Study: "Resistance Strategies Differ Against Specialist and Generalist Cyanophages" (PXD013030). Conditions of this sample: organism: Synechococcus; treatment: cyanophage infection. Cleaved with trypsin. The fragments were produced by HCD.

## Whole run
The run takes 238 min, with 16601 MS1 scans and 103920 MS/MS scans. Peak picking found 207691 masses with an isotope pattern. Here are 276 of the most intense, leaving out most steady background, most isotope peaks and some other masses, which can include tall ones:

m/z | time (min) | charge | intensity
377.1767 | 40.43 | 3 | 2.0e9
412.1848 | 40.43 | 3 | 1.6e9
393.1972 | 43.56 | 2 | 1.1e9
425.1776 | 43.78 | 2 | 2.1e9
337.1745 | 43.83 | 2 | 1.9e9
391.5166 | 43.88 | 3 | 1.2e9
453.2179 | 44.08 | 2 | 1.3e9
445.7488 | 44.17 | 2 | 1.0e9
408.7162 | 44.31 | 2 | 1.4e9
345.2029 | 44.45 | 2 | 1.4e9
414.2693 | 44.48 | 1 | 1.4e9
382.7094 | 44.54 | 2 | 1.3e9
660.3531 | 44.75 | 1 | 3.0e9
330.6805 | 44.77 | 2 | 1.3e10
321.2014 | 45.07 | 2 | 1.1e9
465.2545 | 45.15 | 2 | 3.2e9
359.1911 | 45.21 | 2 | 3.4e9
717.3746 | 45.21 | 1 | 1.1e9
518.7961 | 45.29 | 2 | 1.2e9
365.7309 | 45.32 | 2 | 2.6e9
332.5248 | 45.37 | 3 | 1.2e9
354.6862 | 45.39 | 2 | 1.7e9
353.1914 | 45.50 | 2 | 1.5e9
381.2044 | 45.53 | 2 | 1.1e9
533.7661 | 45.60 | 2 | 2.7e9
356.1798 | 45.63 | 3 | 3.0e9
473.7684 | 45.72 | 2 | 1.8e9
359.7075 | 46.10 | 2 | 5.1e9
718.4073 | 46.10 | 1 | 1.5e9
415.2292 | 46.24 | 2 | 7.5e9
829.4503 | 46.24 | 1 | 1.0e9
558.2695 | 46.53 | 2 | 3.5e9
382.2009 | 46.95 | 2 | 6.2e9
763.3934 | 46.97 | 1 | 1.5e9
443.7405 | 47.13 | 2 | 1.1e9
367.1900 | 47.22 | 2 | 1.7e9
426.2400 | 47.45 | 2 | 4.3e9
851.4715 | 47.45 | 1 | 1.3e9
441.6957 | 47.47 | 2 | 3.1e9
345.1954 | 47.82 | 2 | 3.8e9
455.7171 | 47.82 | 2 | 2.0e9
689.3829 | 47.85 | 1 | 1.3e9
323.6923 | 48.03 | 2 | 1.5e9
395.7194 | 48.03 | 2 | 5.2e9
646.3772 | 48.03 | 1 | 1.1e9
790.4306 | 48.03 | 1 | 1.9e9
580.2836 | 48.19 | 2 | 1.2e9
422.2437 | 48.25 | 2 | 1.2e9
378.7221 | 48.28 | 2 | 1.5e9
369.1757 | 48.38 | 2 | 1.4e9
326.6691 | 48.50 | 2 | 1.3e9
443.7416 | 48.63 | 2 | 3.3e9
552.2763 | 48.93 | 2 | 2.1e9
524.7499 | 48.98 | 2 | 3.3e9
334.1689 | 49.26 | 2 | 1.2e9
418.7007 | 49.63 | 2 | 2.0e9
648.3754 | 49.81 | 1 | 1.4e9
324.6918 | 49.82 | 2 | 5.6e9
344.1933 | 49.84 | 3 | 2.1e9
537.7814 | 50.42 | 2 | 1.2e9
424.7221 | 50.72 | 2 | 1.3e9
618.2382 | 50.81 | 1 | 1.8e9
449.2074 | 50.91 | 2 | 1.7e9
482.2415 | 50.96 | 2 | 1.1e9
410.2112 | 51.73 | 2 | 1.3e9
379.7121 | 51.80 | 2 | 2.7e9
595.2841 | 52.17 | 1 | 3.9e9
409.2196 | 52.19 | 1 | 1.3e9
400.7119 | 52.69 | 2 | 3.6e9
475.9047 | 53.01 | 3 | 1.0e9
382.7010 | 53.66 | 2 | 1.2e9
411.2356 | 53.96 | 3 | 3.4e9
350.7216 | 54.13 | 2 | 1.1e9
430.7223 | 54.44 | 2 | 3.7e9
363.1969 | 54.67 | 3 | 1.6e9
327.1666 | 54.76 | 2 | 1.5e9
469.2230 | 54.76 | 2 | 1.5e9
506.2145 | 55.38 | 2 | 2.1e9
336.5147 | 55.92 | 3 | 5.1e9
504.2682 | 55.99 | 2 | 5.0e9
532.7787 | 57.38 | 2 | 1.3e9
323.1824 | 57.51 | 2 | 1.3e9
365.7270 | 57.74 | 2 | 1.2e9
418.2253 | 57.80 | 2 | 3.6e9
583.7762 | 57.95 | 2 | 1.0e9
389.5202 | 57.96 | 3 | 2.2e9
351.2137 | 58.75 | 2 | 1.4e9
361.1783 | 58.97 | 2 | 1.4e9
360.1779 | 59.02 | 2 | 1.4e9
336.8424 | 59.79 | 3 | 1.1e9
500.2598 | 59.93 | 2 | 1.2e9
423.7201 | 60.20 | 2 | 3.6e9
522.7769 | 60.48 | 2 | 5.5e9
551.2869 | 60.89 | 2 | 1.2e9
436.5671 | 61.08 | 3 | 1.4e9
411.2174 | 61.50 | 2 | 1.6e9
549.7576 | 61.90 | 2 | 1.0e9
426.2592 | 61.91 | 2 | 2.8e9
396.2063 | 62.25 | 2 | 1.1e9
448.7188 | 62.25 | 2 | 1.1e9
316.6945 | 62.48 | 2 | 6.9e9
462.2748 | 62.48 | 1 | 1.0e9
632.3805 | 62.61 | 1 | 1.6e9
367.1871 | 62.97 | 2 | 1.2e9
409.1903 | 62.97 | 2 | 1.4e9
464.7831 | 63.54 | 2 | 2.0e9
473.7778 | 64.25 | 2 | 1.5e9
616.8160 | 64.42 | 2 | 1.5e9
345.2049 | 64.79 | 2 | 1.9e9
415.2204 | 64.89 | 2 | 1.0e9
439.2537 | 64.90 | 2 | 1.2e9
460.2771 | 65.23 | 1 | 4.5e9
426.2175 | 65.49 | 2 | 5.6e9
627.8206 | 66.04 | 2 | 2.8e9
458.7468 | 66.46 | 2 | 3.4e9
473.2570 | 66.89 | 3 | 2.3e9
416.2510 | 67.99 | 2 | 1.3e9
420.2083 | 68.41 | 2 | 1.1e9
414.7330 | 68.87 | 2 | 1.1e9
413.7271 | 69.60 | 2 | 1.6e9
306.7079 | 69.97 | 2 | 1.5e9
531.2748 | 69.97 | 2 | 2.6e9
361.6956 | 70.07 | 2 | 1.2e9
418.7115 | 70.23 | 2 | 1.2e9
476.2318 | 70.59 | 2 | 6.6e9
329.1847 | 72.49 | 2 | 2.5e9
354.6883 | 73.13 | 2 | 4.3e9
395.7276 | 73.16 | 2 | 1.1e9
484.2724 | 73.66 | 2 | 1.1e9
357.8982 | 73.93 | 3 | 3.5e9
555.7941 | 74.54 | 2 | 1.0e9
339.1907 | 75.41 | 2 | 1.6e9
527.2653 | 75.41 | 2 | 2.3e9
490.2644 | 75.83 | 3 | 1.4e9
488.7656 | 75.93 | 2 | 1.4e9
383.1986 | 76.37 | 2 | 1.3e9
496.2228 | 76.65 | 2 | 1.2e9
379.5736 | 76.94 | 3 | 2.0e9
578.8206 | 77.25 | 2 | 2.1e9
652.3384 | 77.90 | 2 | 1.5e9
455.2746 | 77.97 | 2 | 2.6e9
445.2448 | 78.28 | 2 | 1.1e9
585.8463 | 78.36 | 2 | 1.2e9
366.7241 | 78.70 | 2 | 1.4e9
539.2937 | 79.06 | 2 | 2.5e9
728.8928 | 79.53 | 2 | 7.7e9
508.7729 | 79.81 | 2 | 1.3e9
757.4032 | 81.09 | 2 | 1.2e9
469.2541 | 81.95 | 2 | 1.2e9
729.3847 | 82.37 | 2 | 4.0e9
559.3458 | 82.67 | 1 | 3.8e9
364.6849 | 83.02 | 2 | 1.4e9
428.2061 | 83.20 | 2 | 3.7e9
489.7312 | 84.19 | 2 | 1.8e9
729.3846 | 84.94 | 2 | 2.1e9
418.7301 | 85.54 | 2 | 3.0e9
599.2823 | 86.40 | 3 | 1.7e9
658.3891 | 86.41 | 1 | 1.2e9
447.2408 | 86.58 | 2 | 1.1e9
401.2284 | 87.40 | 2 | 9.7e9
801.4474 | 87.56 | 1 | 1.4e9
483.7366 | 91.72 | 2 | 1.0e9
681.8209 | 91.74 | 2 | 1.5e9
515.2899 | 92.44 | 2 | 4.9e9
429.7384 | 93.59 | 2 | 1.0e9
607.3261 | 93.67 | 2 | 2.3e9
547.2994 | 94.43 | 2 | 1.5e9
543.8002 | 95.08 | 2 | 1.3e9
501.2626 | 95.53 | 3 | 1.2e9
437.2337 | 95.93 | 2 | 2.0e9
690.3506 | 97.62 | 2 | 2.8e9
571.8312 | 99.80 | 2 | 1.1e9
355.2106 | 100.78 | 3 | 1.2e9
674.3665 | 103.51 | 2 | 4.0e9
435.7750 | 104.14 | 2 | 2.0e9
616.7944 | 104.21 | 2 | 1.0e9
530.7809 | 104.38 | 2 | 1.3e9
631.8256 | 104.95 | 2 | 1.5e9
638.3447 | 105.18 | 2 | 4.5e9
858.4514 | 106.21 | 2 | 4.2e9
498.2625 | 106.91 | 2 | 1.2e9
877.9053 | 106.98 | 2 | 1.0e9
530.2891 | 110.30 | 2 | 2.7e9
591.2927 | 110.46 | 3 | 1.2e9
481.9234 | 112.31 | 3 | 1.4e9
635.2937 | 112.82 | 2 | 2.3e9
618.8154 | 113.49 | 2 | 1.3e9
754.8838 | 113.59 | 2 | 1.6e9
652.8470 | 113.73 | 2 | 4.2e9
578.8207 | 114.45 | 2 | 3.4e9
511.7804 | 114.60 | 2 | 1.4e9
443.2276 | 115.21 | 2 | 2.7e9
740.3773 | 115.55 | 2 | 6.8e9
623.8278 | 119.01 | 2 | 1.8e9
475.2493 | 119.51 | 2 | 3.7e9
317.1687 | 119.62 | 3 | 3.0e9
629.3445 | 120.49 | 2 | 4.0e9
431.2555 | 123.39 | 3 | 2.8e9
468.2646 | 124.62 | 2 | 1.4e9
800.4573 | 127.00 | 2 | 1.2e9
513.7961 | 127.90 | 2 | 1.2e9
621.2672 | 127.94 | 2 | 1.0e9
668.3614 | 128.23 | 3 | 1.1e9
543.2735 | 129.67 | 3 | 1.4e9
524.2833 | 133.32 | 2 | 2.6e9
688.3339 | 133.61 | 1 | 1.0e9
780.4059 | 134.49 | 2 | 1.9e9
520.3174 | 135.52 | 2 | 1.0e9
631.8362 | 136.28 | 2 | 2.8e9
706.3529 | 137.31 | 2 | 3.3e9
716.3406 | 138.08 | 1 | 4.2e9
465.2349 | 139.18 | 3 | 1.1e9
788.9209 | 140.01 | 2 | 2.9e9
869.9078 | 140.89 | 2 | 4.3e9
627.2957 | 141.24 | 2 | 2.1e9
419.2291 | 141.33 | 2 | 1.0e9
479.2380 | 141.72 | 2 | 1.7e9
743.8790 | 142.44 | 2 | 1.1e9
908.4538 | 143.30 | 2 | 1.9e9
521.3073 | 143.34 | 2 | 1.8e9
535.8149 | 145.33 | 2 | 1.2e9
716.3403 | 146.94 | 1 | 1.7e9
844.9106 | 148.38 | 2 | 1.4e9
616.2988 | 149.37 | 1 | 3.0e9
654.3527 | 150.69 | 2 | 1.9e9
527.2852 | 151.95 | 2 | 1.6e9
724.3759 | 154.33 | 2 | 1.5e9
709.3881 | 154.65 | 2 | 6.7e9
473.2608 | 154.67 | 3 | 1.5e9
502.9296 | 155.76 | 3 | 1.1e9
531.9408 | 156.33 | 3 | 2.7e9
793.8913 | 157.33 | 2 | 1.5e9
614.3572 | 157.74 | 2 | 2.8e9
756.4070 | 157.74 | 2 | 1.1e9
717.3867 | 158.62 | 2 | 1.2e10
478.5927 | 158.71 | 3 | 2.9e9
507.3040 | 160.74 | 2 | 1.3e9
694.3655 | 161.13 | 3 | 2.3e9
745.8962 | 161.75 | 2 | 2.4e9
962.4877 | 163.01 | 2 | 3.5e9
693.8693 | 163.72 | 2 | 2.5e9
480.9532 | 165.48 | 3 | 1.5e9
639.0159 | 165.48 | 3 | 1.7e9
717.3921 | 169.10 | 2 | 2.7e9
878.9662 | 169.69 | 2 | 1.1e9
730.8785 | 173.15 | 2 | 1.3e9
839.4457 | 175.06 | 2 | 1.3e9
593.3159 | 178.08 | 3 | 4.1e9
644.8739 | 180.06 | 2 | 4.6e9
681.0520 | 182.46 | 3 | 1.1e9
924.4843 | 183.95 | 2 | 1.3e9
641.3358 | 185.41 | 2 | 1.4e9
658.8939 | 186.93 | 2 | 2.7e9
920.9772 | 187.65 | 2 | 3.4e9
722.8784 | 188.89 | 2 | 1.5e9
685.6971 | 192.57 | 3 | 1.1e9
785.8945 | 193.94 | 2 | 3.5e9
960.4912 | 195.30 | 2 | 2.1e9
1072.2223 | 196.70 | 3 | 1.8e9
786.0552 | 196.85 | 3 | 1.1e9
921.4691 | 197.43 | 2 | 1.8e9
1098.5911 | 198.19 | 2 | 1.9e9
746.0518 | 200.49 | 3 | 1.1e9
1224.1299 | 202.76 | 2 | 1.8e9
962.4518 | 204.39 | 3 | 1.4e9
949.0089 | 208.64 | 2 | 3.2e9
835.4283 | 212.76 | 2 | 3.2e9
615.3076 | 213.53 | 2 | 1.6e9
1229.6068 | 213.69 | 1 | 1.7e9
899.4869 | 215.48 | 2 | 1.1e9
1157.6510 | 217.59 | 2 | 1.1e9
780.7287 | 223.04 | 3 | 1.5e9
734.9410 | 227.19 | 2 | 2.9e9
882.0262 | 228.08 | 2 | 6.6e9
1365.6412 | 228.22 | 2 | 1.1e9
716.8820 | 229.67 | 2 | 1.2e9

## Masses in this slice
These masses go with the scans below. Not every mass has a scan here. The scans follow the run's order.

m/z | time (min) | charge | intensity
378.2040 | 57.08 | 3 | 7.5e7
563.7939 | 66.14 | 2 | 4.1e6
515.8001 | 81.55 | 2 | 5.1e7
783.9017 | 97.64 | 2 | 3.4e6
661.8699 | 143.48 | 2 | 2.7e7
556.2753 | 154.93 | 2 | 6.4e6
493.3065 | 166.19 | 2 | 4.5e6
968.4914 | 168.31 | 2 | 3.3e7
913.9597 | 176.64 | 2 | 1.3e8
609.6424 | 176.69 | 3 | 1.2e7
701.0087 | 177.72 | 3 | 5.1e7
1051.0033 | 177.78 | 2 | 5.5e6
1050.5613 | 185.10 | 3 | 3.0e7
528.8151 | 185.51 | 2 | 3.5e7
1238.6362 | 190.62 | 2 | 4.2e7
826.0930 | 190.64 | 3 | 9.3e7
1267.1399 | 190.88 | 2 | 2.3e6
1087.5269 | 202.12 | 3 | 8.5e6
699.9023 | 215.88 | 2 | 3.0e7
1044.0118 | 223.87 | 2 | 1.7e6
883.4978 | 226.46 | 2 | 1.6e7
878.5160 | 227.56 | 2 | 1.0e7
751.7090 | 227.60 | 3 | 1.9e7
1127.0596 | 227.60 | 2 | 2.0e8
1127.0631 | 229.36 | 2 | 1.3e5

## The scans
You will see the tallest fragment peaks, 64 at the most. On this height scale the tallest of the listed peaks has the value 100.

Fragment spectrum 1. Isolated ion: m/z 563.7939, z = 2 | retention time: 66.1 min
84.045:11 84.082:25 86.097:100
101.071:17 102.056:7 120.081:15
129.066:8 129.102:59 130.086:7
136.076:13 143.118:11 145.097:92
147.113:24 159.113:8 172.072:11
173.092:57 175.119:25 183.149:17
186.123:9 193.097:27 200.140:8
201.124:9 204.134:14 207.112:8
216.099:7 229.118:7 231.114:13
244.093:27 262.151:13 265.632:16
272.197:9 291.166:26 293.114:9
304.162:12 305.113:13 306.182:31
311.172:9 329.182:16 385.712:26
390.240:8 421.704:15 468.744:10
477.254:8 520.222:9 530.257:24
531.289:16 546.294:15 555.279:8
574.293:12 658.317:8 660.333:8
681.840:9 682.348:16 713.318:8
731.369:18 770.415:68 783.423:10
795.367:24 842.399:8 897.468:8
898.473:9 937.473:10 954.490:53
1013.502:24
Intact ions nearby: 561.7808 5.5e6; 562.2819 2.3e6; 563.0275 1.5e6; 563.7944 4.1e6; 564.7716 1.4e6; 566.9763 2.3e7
Marked peaks: 175.119 = y1 | 574.293 = y5 | 770.415 = y7 | 385.712 = y7++ | 898.473 = y9 | 1013.502 = y10 | 229.118 = b2 | 201.124 = a2 | 555.279 = prec-NH3++ | 244.093 = int(N(deam)GA) | 84.045 = imm E-H2O | 86.097 = imm L/I | 101.071 = imm Q | 102.056 = imm E
Peptide: IN(deam)GAPVAEAQR
Confidence: confident, 98%
Competing matches: none in contention

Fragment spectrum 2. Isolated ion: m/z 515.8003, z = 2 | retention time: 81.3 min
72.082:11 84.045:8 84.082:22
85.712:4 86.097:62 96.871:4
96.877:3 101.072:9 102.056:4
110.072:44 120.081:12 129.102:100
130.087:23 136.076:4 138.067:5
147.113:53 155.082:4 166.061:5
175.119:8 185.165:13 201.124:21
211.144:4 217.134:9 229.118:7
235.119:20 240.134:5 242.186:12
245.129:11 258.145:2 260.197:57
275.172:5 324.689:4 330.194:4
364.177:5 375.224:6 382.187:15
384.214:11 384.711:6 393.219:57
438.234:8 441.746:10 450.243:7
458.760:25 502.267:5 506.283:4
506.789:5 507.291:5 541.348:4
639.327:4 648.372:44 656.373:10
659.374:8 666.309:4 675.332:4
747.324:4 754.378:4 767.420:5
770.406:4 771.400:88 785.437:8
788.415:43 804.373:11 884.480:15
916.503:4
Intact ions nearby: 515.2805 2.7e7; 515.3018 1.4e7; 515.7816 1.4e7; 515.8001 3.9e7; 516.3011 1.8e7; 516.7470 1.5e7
Marked peaks: 147.113 = y1 | 260.197 = y2 | 375.224 = y3 | 541.348 = b5 | 656.373 = b6 | 771.400 = b7 | 884.480 = b8 | 129.102 = y1-H2O | 130.087 = y1-NH3 | 242.186 = y2-H2O | 754.378 = b7-NH3 | 506.789 = prec-H2O++ | 84.082 = imm K-NH3 | 86.097 = imm L/I | 507.291 = prec-H2O++ isotope
Peptide: RLGTIDDIK
Confidence: probable, 95%
Competing matches: none in contention

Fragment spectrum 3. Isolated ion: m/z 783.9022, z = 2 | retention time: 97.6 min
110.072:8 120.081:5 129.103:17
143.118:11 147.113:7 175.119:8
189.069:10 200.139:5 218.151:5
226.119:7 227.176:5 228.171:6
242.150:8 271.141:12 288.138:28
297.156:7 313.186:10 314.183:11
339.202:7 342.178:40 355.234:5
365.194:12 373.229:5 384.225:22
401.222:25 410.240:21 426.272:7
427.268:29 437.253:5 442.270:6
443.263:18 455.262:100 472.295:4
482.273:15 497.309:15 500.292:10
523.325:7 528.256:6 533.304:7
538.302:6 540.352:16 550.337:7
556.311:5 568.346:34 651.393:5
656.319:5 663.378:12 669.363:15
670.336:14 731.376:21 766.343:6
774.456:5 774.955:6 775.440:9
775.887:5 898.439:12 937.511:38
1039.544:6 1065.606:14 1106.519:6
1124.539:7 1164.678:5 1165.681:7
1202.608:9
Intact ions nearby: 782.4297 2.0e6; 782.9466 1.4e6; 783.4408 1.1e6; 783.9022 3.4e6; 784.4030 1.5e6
Marked peaks: 147.113 = y1 | 218.151 = y2 | 443.263 = y4 | 669.363 = y6 | 1039.544 = y9 | 1202.608 = y10 | 670.336 = y11++ | 365.194 = b3 | 528.256 = b4 | 656.319 = b5 | 898.439 = b7 | 1124.539 = b9 | 129.103 = y1-H2O | 1106.519 = b9-H2O | 200.139 = a2 | 110.072 = imm H
Peptide: (cam)-GLHYQLEPEPQAK
Confidence: possible, 40%
Competing matches: GLH(cam)YQLEPEPQAK [unlikely, 5%]
The peaks do not settle the modification site.

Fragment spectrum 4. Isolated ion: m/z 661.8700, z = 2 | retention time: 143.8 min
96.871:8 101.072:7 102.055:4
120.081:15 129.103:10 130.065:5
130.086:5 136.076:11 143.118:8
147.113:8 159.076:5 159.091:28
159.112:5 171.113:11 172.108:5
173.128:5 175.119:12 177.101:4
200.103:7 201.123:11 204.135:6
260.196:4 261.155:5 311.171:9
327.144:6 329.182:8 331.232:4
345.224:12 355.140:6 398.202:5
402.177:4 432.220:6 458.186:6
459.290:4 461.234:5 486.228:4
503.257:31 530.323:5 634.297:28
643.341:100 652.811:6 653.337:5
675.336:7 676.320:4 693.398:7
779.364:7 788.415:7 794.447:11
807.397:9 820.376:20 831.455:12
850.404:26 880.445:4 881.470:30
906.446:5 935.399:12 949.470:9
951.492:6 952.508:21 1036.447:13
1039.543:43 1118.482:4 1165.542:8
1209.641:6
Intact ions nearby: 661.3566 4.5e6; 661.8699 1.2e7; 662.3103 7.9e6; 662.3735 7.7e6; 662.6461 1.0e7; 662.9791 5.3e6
Marked peaks: 147.113 = y1 | 260.196 = y2 | 331.232 = y3 | 459.290 = y4 | 530.323 = y5 | 693.398 = y6 | 794.447 = y7 | 881.470 = y8 | 952.508 = y9 | 1039.543 = y10 | 1209.641 = y12 | 171.113 = b2 | 129.103 = y1-H2O | 130.086 = y1-NH3 | 143.118 = a2 | 329.182 = int(GISA) | 101.072 = imm Q | 136.076 = imm Y
Peptide: LGISASTYAQALK
Confidence: confident, 99%
Competing matches: none in contention

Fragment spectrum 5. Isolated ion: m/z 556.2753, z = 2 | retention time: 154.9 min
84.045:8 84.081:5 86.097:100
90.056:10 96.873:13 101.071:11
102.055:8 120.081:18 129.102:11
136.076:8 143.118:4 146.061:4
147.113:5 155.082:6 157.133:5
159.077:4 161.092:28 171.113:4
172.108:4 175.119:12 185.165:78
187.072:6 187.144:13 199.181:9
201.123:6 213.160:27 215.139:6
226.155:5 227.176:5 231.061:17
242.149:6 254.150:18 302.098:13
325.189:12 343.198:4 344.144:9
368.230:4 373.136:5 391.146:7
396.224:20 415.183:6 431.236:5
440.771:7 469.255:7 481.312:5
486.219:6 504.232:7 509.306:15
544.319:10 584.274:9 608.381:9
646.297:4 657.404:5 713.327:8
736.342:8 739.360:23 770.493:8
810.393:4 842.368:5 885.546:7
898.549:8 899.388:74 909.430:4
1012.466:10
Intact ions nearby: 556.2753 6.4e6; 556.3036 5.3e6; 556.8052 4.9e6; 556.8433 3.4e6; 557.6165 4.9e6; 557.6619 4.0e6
Marked peaks: 175.119 = y1 | 469.255 = y3 | 713.327 = y5 | 842.368 = y6 | 899.388 = y7 | 1012.466 = y8 | 213.160 = b2 | 185.165 = a2 | 143.118 = int(LG-CO) | 159.077 = int(GE-CO) | 171.113 = int(LG) | 187.072 = int(GE) | 84.045 = imm E-H2O | 86.097 = imm L/I | 102.055 = imm E | 120.081 = imm F
Peptide: VLGEEDFFR
Confidence: confident, 99%
Competing matches: none in contention

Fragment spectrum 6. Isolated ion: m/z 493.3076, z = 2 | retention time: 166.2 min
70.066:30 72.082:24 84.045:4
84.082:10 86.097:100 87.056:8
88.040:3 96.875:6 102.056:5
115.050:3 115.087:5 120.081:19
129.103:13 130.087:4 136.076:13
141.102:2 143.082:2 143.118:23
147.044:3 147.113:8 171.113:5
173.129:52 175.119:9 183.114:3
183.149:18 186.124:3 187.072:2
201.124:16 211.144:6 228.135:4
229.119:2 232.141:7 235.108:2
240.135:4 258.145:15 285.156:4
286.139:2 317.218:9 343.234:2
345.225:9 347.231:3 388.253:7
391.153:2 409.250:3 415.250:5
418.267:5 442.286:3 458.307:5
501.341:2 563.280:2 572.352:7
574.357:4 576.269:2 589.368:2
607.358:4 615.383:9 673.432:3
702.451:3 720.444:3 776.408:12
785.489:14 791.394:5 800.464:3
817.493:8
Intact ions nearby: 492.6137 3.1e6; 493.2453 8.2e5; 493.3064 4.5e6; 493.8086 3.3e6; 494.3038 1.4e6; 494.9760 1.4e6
Marked peaks: 317.218 = y2 | 388.253 = y3 | 501.341 = y4 | 615.383 = y5 | 785.489 = y7 | 201.124 = b2 | 258.145 = b3 | 183.114 = b2-H2O | 240.135 = b3-H2O | 173.129 = a2 | 285.156 = int(GIN) | 86.097 = imm L/I | 87.056 = imm N
Peptide: SLGINLAK(cam)L
Confidence: likely, 75%
Competing matches: none in contention

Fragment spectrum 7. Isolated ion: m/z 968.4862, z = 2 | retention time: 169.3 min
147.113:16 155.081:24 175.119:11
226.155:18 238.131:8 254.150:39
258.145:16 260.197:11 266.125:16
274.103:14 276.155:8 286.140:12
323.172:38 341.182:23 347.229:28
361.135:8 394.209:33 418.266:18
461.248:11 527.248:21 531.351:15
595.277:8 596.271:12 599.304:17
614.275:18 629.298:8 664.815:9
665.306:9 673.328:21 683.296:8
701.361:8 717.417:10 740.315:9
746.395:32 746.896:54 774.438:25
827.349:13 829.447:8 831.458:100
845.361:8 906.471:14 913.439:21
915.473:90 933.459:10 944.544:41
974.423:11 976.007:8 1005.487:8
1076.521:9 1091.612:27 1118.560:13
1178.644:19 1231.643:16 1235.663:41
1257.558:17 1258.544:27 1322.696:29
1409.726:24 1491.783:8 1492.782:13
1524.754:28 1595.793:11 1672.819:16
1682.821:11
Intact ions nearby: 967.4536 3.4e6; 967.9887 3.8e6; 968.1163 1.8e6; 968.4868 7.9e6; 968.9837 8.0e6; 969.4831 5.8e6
Marked peaks: none
Peptide: no reliable match

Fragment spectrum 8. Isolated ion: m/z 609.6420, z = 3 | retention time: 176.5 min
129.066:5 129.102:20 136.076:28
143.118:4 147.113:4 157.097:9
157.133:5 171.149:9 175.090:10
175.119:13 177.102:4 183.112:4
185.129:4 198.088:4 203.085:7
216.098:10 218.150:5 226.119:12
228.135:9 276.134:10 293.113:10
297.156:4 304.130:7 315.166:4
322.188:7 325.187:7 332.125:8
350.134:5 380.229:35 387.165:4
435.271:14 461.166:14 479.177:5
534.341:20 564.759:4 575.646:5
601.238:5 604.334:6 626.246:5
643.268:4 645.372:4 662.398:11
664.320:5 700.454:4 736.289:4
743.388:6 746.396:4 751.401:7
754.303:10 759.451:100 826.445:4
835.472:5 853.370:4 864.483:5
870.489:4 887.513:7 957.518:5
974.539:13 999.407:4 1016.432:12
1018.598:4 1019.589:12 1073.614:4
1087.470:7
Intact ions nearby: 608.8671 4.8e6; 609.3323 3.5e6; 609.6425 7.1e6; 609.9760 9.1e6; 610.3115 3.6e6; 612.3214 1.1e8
Marked peaks: 175.119 = y1 | 322.188 = y2 | 435.271 = y3 | 534.341 = y4 | 662.398 = y5 | 759.451 = y6 | 380.229 = y6++ | 887.513 = y7 | 974.539 = y8 | 1073.614 = y9 | 350.134 = b3 | 479.177 = b4 | 626.246 = b5 | 754.303 = b6 | 853.370 = b7 | 645.372 = y5-NH3 | 870.489 = y7-NH3 | 957.518 = y8-NH3 | 332.125 = b3-H2O | 461.166 = b4-H2O | 736.289 = b6-H2O | 198.088 = int(SQ-H2O) | 216.098 = int(SQ) | 226.119 = int(QP) | 228.135 = int(QV) | 276.134 = int(FQ) | 293.113 = int(YE) | 297.156 = int(QVS-H2O) | 315.166 = int(QVS) | 325.187 = int(PQV) | 136.076 = imm Y
Peptide: EGYEFQVSQPQVIFR
Confidence: confident, 99%
Competing matches: none in contention

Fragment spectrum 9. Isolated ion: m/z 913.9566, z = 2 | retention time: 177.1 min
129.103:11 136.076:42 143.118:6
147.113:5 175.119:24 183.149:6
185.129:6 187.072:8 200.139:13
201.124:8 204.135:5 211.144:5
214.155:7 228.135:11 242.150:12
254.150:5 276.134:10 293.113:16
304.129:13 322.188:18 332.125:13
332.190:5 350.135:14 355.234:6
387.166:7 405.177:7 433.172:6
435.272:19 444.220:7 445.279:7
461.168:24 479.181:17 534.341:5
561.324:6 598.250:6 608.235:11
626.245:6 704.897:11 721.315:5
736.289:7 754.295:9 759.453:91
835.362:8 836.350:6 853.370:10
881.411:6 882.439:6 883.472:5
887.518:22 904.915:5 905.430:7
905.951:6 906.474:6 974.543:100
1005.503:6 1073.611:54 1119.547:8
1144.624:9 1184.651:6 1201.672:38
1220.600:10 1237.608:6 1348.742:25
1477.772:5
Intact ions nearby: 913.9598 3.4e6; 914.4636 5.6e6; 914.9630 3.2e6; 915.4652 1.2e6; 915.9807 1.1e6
The same neutral mass as scan 8, at another charge. Shared peaks include scan 8's y1, y2, y3, y4, y6, y7, y8 and y9.
Marked peaks: 175.119 = y1 | 322.188 = y2 | 435.272 = y3 | 534.341 = y4 | 759.453 = y6 | 887.518 = y7 | 974.543 = y8 | 1073.611 = y9 | 1201.672 = y10 | 1348.742 = y11 | 1477.772 = y12 | 187.072 = b2 | 350.135 = b3 | 479.181 = b4 | 626.245 = b5 | 853.370 = b7 | 1184.651 = y10-NH3 | 332.125 = b3-H2O | 461.168 = b4-H2O | 608.235 = b5-H2O | 736.289 = b6-H2O | 835.362 = b7-H2O | 836.350 = b7-NH3 | 598.250 = a5 | 200.139 = int(QV-CO) | 228.135 = int(QV) | 276.134 = int(FQ) | 293.113 = int(YE) | 387.166 = int(EFQ-H2O) | 405.177 = int(EFQ) | 136.076 = imm Y
Peptide: EGYEFQVSQPQVIFR
Confidence: confident, 99%
Competing matches: none in contention

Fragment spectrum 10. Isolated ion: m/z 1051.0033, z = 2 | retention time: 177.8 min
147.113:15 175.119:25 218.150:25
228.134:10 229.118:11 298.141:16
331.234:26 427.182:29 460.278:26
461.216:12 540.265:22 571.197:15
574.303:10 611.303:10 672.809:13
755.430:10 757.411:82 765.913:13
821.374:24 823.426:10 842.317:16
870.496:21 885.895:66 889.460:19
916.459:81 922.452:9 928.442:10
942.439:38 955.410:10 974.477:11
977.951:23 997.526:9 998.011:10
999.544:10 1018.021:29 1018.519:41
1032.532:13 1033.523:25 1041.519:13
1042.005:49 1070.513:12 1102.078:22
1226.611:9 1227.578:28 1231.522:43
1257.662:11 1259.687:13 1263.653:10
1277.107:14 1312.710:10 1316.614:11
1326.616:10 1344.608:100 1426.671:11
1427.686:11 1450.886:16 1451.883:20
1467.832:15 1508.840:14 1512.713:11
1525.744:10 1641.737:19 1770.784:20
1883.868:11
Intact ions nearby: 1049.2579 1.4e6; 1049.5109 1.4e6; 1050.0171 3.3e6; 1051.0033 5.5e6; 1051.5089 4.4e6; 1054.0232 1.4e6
Marked peaks: 147.113 = y1 | 218.150 = y2 | 331.234 = y3 | 460.278 = y4 | 757.411 = y7 | 870.496 = y8 | 999.544 = y9 | 1259.687 = y11 | 765.913 = y13++ | 823.426 = y14++ | 916.459 = y16++ | 571.197 = b6 | 955.410 = b9 | 1231.522 = b11 | 1344.608 = b12 | 672.809 = b12++ | 1641.737 = b15 | 821.374 = b15++ | 1770.784 = b16 | 885.895 = b16++ | 1883.868 = b17 | 942.439 = b17++ | 977.951 = b18++ | 1316.614 = a12 | 1042.005 = prec-H2O++ | 229.118 = int(DL) | 298.141 = int(PAE) | 427.182 = int(PAEE) | 540.265 = int(PAEEL) | 611.303 = int(PAEELA)
Peptide: PGDGEDRDLFELPAEELAK
Confidence: confident, 99%
Competing matches: none in contention

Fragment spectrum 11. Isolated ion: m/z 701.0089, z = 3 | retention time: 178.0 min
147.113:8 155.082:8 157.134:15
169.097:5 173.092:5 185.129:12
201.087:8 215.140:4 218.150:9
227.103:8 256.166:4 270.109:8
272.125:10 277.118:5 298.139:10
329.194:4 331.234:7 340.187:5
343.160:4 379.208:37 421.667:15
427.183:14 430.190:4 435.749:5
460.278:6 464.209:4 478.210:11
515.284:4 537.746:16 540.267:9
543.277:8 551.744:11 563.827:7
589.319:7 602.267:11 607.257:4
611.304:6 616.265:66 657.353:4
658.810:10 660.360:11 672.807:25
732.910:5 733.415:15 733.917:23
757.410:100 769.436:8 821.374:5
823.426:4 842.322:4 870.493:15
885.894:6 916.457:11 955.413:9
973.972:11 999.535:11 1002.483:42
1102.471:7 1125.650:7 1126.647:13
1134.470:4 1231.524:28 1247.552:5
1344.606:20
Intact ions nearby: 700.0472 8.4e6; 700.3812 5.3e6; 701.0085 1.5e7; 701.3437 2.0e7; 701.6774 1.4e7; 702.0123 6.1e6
Same neutral mass as scan 10, in a different charge state and at about the same time. Shared peaks include scan 10's y2, y3, y4, y7, y8, y9, y14++ and y16++.
Marked peaks: 147.113 = y1 | 218.150 = y2 | 331.234 = y3 | 460.278 = y4 | 589.319 = y5 | 660.360 = y6 | 757.410 = y7 | 379.208 = y7++ | 870.493 = y8 | 435.749 = y8++ | 999.535 = y9 | 823.426 = y14++ | 916.457 = y16++ | 611.304 = y16+++ | 973.972 = y17++ | 1002.483 = y18++ | 155.082 = b2 | 270.109 = b3 | 842.322 = b8 | 421.667 = b8++ | 955.413 = b9 | 478.210 = b9++ | 1102.471 = b10 | 551.744 = b10++ | 1231.524 = b11 | 616.265 = b11++ | 1344.606 = b12 | 672.807 = b12++ | 821.374 = b15++ | 885.894 = b16++ | 607.257 = b11-H2O++ | 157.134 = int(LA-CO) | 169.097 = int(PA) | 173.092 = int(AE-CO) | 185.129 = int(LA) | 201.087 = int(AE) | 277.118 = int(FE) | 298.139 = int(PAE) | 340.187 = int(ELP) | 427.183 = int(PAEE) | 540.267 = int(PAEEL)
Peptide: PGDGEDRDLFELPAEELAK
Confidence: confident, 99%
Competing matches: none in contention

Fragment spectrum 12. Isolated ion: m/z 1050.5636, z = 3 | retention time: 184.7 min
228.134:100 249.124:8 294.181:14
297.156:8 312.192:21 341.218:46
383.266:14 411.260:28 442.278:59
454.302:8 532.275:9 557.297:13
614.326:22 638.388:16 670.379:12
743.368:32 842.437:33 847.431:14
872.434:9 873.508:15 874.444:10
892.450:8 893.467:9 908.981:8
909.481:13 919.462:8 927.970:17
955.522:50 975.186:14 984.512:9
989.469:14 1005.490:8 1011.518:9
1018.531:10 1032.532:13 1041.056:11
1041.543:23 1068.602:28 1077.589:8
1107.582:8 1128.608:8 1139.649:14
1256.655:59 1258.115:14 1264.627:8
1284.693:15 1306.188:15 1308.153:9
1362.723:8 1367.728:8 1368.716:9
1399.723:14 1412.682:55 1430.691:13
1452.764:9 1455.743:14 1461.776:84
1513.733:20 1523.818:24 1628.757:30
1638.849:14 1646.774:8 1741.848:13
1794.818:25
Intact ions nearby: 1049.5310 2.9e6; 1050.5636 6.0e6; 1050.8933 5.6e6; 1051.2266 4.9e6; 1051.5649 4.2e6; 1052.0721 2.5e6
Marked peaks: 442.278 = y4 | 614.326 = y6 | 743.368 = y7 | 842.437 = y8 | 955.522 = y9 | 1068.602 = y10 | 1139.649 = y11 | 1367.728 = y13 | 1523.818 = y15 | 1638.849 = y16 | 1256.655 = y25++ | 1306.188 = y26++ | 1362.723 = y27++ | 1461.776 = y29++ | 228.134 = b2 | 638.388 = b6 | 1284.693 = b12 | 1041.543 = b21++ | 1452.764 = y29-H2O++ | 1032.532 = b21-H2O++ | 294.181 = int(PTL-H2O) | 312.192 = int(PTL) | 341.218 = int(LAGV) | 411.260 = int(PTLV)
Peptide: VQPTLVPSDHPLAGVN(deam)GVNNAILVEGDPIGR
Confidence: probable, 95%
Competing matches: none in contention

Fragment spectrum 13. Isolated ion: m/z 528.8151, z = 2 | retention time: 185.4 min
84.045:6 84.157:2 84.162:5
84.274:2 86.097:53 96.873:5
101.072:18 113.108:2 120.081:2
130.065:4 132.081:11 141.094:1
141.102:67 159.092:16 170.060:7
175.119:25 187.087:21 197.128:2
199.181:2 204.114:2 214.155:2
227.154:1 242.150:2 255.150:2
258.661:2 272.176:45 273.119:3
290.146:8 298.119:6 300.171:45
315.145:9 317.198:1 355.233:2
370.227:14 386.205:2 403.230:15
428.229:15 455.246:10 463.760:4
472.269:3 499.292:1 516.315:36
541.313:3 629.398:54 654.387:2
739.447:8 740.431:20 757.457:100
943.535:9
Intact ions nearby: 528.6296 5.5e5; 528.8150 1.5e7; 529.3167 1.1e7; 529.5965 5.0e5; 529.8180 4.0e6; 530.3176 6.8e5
Marked peaks: 175.119 = y1 | 290.146 = y2 | 403.230 = y3 | 516.315 = y4 | 258.661 = y4++ | 629.398 = y5 | 757.457 = y6 | 943.535 = y7 | 472.269 = y7++ | 300.171 = b2 | 428.229 = b3 | 541.313 = b4 | 273.119 = y2-NH3 | 386.205 = y3-NH3 | 499.292 = y4-NH3 | 739.447 = y6-H2O | 740.431 = y6-NH3 | 370.227 = y6-H2O++ | 463.760 = y7-NH3++ | 272.176 = a2 | 214.155 = int(QI-CO) | 242.150 = int(QI) | 315.145 = int(WQ) | 355.233 = int(QIL) | 84.045 = imm Q-NH3 | 86.097 = imm L/I | 101.072 = imm Q | 159.092 = imm W
Peptide: LWQILLDR
Confidence: confident, 99%
Competing matches: none in contention

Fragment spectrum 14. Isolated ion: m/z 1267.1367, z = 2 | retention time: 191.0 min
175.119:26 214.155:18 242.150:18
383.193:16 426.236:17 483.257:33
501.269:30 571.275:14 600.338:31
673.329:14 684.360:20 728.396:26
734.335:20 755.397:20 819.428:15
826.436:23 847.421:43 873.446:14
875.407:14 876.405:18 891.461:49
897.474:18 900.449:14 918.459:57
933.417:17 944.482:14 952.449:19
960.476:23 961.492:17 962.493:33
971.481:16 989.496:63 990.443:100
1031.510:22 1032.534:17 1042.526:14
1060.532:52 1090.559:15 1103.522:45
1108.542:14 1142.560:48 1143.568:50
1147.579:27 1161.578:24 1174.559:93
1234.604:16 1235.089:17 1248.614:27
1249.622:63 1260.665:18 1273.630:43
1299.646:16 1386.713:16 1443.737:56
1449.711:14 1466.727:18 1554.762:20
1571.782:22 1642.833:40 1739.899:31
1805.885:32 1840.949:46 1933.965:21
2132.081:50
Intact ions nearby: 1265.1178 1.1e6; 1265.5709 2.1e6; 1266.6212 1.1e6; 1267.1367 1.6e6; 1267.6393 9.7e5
Marked peaks: none
Peptide: unidentified

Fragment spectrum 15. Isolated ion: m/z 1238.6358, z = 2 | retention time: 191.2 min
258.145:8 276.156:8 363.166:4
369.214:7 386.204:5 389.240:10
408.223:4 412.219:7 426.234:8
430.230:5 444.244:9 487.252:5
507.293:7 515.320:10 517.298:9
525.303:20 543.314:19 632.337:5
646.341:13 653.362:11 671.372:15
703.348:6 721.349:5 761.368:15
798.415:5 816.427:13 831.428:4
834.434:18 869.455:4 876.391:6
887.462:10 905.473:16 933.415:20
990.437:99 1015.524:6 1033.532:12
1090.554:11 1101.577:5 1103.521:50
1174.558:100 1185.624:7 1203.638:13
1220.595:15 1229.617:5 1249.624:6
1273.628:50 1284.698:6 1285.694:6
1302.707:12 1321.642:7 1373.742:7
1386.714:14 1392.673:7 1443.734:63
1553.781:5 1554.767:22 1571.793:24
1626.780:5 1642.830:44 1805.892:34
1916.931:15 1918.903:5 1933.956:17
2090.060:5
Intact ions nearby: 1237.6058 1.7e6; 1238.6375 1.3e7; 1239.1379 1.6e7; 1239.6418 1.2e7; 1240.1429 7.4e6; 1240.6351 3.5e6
Marked peaks: 276.156 = y2 | 389.240 = y3 | 517.298 = y4 | 646.341 = y5 | 761.368 = y6 | 876.391 = y7 | 933.415 = y8 | 990.437 = y9 | 1103.521 = y10 | 1174.558 = y11 | 1273.628 = y12 | 1386.714 = y13 | 1443.734 = y14 | 1571.793 = y15 | 1642.830 = y16 | 1805.892 = y17 | 1933.956 = y18 | 444.244 = b5 | 543.314 = b6 | 671.372 = b7 | 834.434 = b8 | 905.473 = b9 | 1033.532 = b10 | 1090.554 = b11 | 1203.638 = b12 | 1302.707 = b13 | 1373.742 = b14 | 258.145 = y2-H2O | 1553.781 = y15-H2O | 1554.767 = y15-NH3 | 1916.931 = y18-NH3 | 369.214 = b4-H2O | 426.234 = b5-H2O | 525.303 = b6-H2O | 653.362 = b7-H2O | 816.427 = b8-H2O | 887.462 = b9-H2O | 1015.524 = b10-H2O | 1185.624 = b12-H2O | 1284.698 = b13-H2O | 515.320 = a6 | 1229.617 = prec-H2O++ | 363.166 = int(QYA) | 386.204 = int(TGVQ) | 1285.694 = b13-H2O isotope
Peptide: ALTTGVQYAQGLVALGGDDEQLEK
Confidence: confident, 99%
Competing matches: none in contention

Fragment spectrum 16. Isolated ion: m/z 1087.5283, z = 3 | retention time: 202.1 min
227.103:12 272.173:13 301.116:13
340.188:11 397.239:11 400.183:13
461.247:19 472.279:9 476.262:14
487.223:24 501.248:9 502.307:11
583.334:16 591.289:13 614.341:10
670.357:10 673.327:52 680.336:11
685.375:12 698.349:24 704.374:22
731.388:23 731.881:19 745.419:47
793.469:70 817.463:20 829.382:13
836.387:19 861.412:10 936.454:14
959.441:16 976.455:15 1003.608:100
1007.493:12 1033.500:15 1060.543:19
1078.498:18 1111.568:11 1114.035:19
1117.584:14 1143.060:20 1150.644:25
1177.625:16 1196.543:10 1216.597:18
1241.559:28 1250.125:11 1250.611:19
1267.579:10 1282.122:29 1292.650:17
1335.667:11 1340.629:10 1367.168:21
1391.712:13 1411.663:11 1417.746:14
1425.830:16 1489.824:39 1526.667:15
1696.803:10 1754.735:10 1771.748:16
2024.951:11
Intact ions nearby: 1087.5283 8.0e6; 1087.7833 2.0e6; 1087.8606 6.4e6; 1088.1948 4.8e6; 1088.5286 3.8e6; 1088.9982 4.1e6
Marked peaks: 583.334 = y5 | 793.469 = y7 | 397.239 = y7++ | 1003.608 = y9 | 502.307 = y9++ | 1150.644 = y10 | 1489.824 = y13 | 745.419 = y13++ | 1143.060 = y20++ | 1216.597 = y21++ | 1282.122 = y22++ | 1367.168 = y24++ | 400.183 = b5 | 698.349 = b8 | 976.455 = b10 | 1196.543 = b12 | 1267.579 = b13 | 1771.748 = b17 | 1425.830 = y13-CH4SO | 680.336 = b8-H2O | 959.441 = b10-NH3 | 1754.735 = b17-NH3 | 670.357 = a8 | 227.103 = int(PE) | 301.116 = int(GDQ) | 340.188 = int(PEL) | 487.223 = int(PELM(ox))
Peptide: VGAGDQGIMFGYAC(cam)NETPELM(ox)PLPISLAHR
Confidence: probable, 90%
Competing matches: none in contention

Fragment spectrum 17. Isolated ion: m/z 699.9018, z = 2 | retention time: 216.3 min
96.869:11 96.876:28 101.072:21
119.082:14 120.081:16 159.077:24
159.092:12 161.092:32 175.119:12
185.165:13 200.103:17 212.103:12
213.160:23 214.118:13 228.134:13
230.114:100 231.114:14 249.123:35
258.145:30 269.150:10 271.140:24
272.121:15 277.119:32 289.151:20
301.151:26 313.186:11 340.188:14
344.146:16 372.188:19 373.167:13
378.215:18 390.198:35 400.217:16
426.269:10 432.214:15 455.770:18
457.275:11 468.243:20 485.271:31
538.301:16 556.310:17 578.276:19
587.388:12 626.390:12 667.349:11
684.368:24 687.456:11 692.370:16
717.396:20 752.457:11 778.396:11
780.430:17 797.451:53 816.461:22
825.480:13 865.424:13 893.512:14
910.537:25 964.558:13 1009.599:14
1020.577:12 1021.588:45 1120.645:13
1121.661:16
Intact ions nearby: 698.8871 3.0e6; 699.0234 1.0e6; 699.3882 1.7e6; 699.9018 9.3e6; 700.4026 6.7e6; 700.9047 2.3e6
Marked peaks: 161.092 = y2 | 289.151 = y3 | 390.198 = y4 | 159.077 = b2 | 258.145 = b3 | 372.188 = b4 | 485.271 = b5 | 556.310 = b6 | 684.368 = b7 | 797.451 = b8 | 910.537 = b9 | 1009.599 = b10 | 271.140 = y3-H2O | 272.121 = y3-NH3 | 825.480 = y8-H2O | 468.243 = b5-NH3 | 538.301 = b6-H2O | 780.430 = b8-NH3 | 893.512 = b9-NH3 | 457.275 = a5 | 301.151 = int(TQA) | 313.186 = int(LAQ) | 400.217 = int(VTQA) | 426.269 = int(LAQI) | 101.072 = imm Q
Peptide: SAVNLAQILVTQAA
Confidence: confident, 99%
Competing matches: none in contention

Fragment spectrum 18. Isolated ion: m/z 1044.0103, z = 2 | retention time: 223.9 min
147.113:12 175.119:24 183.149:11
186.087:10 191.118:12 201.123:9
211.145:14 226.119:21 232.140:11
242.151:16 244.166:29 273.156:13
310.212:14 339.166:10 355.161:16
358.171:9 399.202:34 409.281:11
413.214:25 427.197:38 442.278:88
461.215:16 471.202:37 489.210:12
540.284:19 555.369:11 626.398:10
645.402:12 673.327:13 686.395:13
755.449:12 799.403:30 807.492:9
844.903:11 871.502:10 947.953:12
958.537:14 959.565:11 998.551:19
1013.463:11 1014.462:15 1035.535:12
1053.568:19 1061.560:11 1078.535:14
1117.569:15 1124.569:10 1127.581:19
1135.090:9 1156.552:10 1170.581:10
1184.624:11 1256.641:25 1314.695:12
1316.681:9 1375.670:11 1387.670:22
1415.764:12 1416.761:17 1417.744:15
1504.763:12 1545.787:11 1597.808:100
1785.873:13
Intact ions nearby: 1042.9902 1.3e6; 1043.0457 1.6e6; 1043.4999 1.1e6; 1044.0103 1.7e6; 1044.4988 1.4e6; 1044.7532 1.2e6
Marked peaks: 175.119 = y1 | 232.140 = y2 | 442.278 = y4 | 555.369 = y5 | 626.398 = y6 | 755.449 = y7 | 998.551 = y9 | 1127.581 = y10 | 1256.641 = y11 | 1387.670 = y12 | 1597.808 = y14 | 799.403 = y14++ | 1785.873 = y16 | 358.171 = b5 | 489.210 = b6 | 471.202 = b6-H2O
Peptide: GSGVGMPLMEEGWEALPIGR as its M+1 isotope
Confidence: confident, 99%
Competing matches: none in contention

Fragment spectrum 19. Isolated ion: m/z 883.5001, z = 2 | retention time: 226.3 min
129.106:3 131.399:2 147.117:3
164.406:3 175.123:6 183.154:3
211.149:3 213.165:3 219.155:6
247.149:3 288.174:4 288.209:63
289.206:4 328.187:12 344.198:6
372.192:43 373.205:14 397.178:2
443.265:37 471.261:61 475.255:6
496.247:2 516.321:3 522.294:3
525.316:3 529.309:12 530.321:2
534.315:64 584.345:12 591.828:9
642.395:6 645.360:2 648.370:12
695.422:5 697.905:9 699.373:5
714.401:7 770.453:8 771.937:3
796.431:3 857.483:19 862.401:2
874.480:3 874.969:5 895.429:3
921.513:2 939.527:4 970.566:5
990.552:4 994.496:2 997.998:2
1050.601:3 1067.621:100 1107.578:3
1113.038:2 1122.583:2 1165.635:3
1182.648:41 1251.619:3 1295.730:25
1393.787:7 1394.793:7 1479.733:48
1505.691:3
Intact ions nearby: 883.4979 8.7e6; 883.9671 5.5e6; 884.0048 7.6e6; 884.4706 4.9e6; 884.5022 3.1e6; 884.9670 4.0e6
Marked peaks: 373.205 = y3 | 529.309 = y4 | 642.395 = y5 | 770.453 = y6 | 857.483 = y7 | 970.566 = y8 | 1067.621 = y9 | 534.315 = y9++ | 1182.648 = y10 | 591.828 = y10++ | 1295.730 = y11 | 648.370 = y11++ | 1394.793 = y12 | 697.905 = y12++ | 372.192 = b3 | 471.261 = b4 | 584.345 = b5 | 699.373 = b6 | 796.431 = b7 | 1393.787 = b12 | 1050.601 = y9-NH3 | 1107.578 = b10-NH3 | 344.198 = a3 | 443.265 = a4 | 328.187 = int(VLD) | 475.255 = int(FVLD) | 695.422 = int(PLSQIR)
Peptide: (pyro)-QLFVLDPLSQIRPEK
Confidence: confident, 99%
Competing matches: none in contention

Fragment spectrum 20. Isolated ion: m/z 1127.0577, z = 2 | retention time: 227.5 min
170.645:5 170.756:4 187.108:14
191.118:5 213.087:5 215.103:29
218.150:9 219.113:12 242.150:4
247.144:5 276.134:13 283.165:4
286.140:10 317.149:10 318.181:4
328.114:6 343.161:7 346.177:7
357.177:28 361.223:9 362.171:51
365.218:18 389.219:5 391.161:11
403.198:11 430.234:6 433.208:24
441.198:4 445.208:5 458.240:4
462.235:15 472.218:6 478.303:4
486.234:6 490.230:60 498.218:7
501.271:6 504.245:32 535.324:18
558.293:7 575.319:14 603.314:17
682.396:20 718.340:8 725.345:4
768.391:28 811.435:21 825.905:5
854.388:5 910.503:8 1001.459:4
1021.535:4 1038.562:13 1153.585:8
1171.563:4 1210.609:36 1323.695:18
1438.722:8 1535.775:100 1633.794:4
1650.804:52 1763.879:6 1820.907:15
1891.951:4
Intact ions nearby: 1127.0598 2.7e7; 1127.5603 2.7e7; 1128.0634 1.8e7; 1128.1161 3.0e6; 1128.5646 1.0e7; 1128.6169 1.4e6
Marked peaks: 218.150 = y2 | 365.218 = y3 | 478.303 = y4 | 535.324 = y5 | 682.396 = y6 | 811.435 = y7 | 910.503 = y8 | 1038.562 = y9 | 1153.585 = y10 | 1210.609 = y11 | 1323.695 = y12 | 1438.722 = y13 | 1535.775 = y14 | 768.391 = y14++ | 1650.804 = y15 | 825.905 = y15++ | 1763.879 = y16 | 1820.907 = y17 | 1891.951 = y18 | 215.103 = b2 | 362.171 = b3 | 433.208 = b4 | 490.230 = b5 | 603.314 = b6 | 718.340 = b7 | 1021.535 = y9-NH3 | 472.218 = b5-H2O | 187.108 = a2 | 462.235 = a5 | 575.319 = a6 | 191.118 = int(FA-CO) | 213.087 = int(DP) | 219.113 = int(FA) | 242.150 = int(AGI) | 247.144 = int(VF) | 276.134 = int(FAG) | 286.140 = int(GID) | 318.181 = int(VFA) | 328.114 = int(DPD) | 343.161 = int(DQV) | 357.177 = int(QVE) | 389.219 = int(FAGI) | 441.198 = int(IDPD) | 498.218 = int(PDLGD) | 504.245 = int(QVEF)
Peptide: DVFAGIDPDLGDQVEFGLFAK
Confidence: confident, 99%
Competing matches: none in contention

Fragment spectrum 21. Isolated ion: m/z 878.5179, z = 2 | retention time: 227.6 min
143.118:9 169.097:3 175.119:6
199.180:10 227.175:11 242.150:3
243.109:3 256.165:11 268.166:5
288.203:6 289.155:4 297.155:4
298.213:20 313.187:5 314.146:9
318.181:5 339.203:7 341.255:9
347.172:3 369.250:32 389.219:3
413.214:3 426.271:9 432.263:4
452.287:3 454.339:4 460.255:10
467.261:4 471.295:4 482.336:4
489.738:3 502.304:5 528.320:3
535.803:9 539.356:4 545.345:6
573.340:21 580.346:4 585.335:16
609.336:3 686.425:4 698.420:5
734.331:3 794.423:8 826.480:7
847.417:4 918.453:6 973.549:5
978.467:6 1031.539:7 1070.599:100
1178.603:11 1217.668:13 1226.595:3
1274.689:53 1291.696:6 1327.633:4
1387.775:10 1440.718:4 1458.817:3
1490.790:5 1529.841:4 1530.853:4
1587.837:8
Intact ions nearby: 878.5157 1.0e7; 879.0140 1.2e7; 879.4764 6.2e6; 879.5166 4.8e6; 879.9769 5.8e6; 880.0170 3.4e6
Marked peaks: 175.119 = y1 | 288.203 = y2 | 585.335 = y5 | 698.420 = y6 | 826.480 = y8 | 973.549 = y9 | 1070.599 = y10 | 535.803 = y10++ | 1217.668 = y11 | 609.336 = y11++ | 1274.689 = y12 | 1387.775 = y13 | 1458.817 = y14 | 1529.841 = y15 | 227.175 = b2 | 298.213 = b3 | 369.250 = b4 | 482.336 = b5 | 539.356 = b6 | 686.425 = b7 | 199.180 = a2 | 341.255 = a4 | 454.339 = a5 | 169.097 = int(PA) | 242.150 = int(AIG) | 256.165 = int(IAA) | 313.187 = int(AAIG) | 318.181 = int(IGF) | 339.203 = int(GALP) | 389.219 = int(AIGF) | 1530.853 = y15 isotope
Peptide: LIAAIGFPFGALPAELR
Confidence: probable, 90%
Competing matches: none in contention

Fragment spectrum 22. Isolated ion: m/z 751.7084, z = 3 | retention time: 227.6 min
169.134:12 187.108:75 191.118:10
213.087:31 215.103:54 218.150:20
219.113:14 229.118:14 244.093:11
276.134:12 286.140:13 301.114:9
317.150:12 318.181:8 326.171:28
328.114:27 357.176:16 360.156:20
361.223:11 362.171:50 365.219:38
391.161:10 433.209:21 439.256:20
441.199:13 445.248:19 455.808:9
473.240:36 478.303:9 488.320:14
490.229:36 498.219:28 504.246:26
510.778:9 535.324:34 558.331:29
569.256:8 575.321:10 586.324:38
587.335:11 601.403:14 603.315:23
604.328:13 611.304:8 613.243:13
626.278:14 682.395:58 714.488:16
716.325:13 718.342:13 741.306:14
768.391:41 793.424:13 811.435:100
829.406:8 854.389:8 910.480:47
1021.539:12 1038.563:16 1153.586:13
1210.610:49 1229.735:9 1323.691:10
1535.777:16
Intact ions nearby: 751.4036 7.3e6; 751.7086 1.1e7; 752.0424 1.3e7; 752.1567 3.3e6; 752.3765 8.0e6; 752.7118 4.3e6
Same neutral mass as scan 20, in a different charge state and at about the same time. Recurring here: scan 20's y6, y7, y9, y10, y11, y12, y14 and y14++.
Marked peaks: 218.150 = y2 | 365.219 = y3 | 478.303 = y4 | 535.324 = y5 | 682.395 = y6 | 811.435 = y7 | 1038.563 = y9 | 1153.586 = y10 | 1210.610 = y11 | 1323.691 = y12 | 1535.777 = y14 | 768.391 = y14++ | 215.103 = b2 | 362.171 = b3 | 433.209 = b4 | 490.229 = b5 | 603.315 = b6 | 718.342 = b7 | 793.424 = y7-H2O | 1021.539 = y9-NH3 | 510.778 = y9-H2O++ | 187.108 = a2 | 575.321 = a6 | 191.118 = int(FA-CO) | 213.087 = int(DP) | 219.113 = int(FA) | 229.118 = int(ID) | 244.093 = int(DQ) | 276.134 = int(FAG) | 286.140 = int(GID) | 301.114 = int(GDQ) | 318.181 = int(VFA) | 326.171 = int(IDP) | 328.114 = int(DPD) | 357.176 = int(QVE) | 441.199 = int(IDPD) | 498.219 = int(PDLGD) | 504.246 = int(QVEF) | 626.278 = int(PDLGDQ)
Peptide: DVFAGIDPDLGDQVEFGLFAK
Confidence: confident, 99%
Competing matches: none in contention

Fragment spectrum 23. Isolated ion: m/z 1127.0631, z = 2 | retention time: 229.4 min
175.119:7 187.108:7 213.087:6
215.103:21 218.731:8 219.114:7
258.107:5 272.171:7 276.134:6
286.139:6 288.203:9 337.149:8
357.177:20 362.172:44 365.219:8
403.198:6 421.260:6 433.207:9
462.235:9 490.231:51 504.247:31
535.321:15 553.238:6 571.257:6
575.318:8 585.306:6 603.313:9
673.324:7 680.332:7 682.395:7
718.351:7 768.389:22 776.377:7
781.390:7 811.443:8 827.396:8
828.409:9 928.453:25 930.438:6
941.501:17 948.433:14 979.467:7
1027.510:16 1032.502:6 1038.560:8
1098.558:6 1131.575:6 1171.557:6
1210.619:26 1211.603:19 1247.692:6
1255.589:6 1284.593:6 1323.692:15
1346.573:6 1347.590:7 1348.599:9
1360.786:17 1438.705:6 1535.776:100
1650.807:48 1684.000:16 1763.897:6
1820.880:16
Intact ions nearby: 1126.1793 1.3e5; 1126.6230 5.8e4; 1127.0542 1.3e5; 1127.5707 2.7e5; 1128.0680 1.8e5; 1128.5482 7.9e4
Same neutral mass as scan 22, in a different charge state, but 2 min later. Recurring here: that scan's y5, y6, y7, y9, y11, y12, y14 and y14++.
Marked peaks: 365.219 = y3 | 535.321 = y5 | 682.395 = y6 | 811.443 = y7 | 1038.560 = y9 | 1210.619 = y11 | 1323.692 = y12 | 1438.705 = y13 | 1535.776 = y14 | 768.389 = y14++ | 1650.807 = y15 | 1763.897 = y16 | 1820.880 = y17 | 215.103 = b2 | 362.172 = b3 | 433.207 = b4 | 490.231 = b5 | 603.313 = b6 | 718.351 = b7 | 930.438 = b9 | 585.306 = b6-H2O | 187.108 = a2 | 462.235 = a5 | 575.318 = a6 | 213.087 = int(DP) | 219.114 = int(FA) | 276.134 = int(FAG) | 286.139 = int(GID) | 357.177 = int(QVE) | 504.247 = int(QVEF)
Peptide: DVFAGIDPDLGDQVEFGLFAK
Confidence: confident, 99%
Competing matches: none in contention

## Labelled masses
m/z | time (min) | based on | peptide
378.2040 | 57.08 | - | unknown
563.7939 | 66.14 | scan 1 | IN(deam)GAPVAEAQR
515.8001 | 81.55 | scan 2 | RLGTIDDIK
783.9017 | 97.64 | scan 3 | (cam)-GLHYQLEPEPQAK (only a guess)
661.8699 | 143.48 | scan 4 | LGISASTYAQALK
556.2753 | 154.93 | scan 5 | VLGEEDFFR
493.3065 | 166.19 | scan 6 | SLGINLAK(cam)L (uncertain)
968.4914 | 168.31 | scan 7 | unknown
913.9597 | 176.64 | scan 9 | EGYEFQVSQPQVIFR
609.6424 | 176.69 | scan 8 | EGYEFQVSQPQVIFR
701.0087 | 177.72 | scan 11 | PGDGEDRDLFELPAEELAK
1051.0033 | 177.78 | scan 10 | PGDGEDRDLFELPAEELAK
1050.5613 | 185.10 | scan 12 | VQPTLVPSDHPLAGVN(deam)GVNNAILVEGDPIGR
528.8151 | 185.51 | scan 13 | LWQILLDR
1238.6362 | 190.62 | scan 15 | ALTTGVQYAQGLVALGGDDEQLEK
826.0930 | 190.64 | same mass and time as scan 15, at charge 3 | ALTTGVQYAQGLVALGGDDEQLEK
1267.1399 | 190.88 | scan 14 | unknown
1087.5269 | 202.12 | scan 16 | VGAGDQGIMFGYAC(cam)NETPELM(ox)PLPISLAHR
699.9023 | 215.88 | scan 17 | SAVNLAQILVTQAA
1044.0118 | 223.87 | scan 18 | GSGVGMPLMEEGWEALPIGR as its M+1 isotope
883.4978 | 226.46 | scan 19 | (pyro)-QLFVLDPLSQIRPEK
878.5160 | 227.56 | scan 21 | LIAAIGFPFGALPAELR
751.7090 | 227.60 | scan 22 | DVFAGIDPDLGDQVEFGLFAK
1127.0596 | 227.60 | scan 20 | DVFAGIDPDLGDQVEFGLFAK
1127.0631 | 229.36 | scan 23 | DVFAGIDPDLGDQVEFGLFAK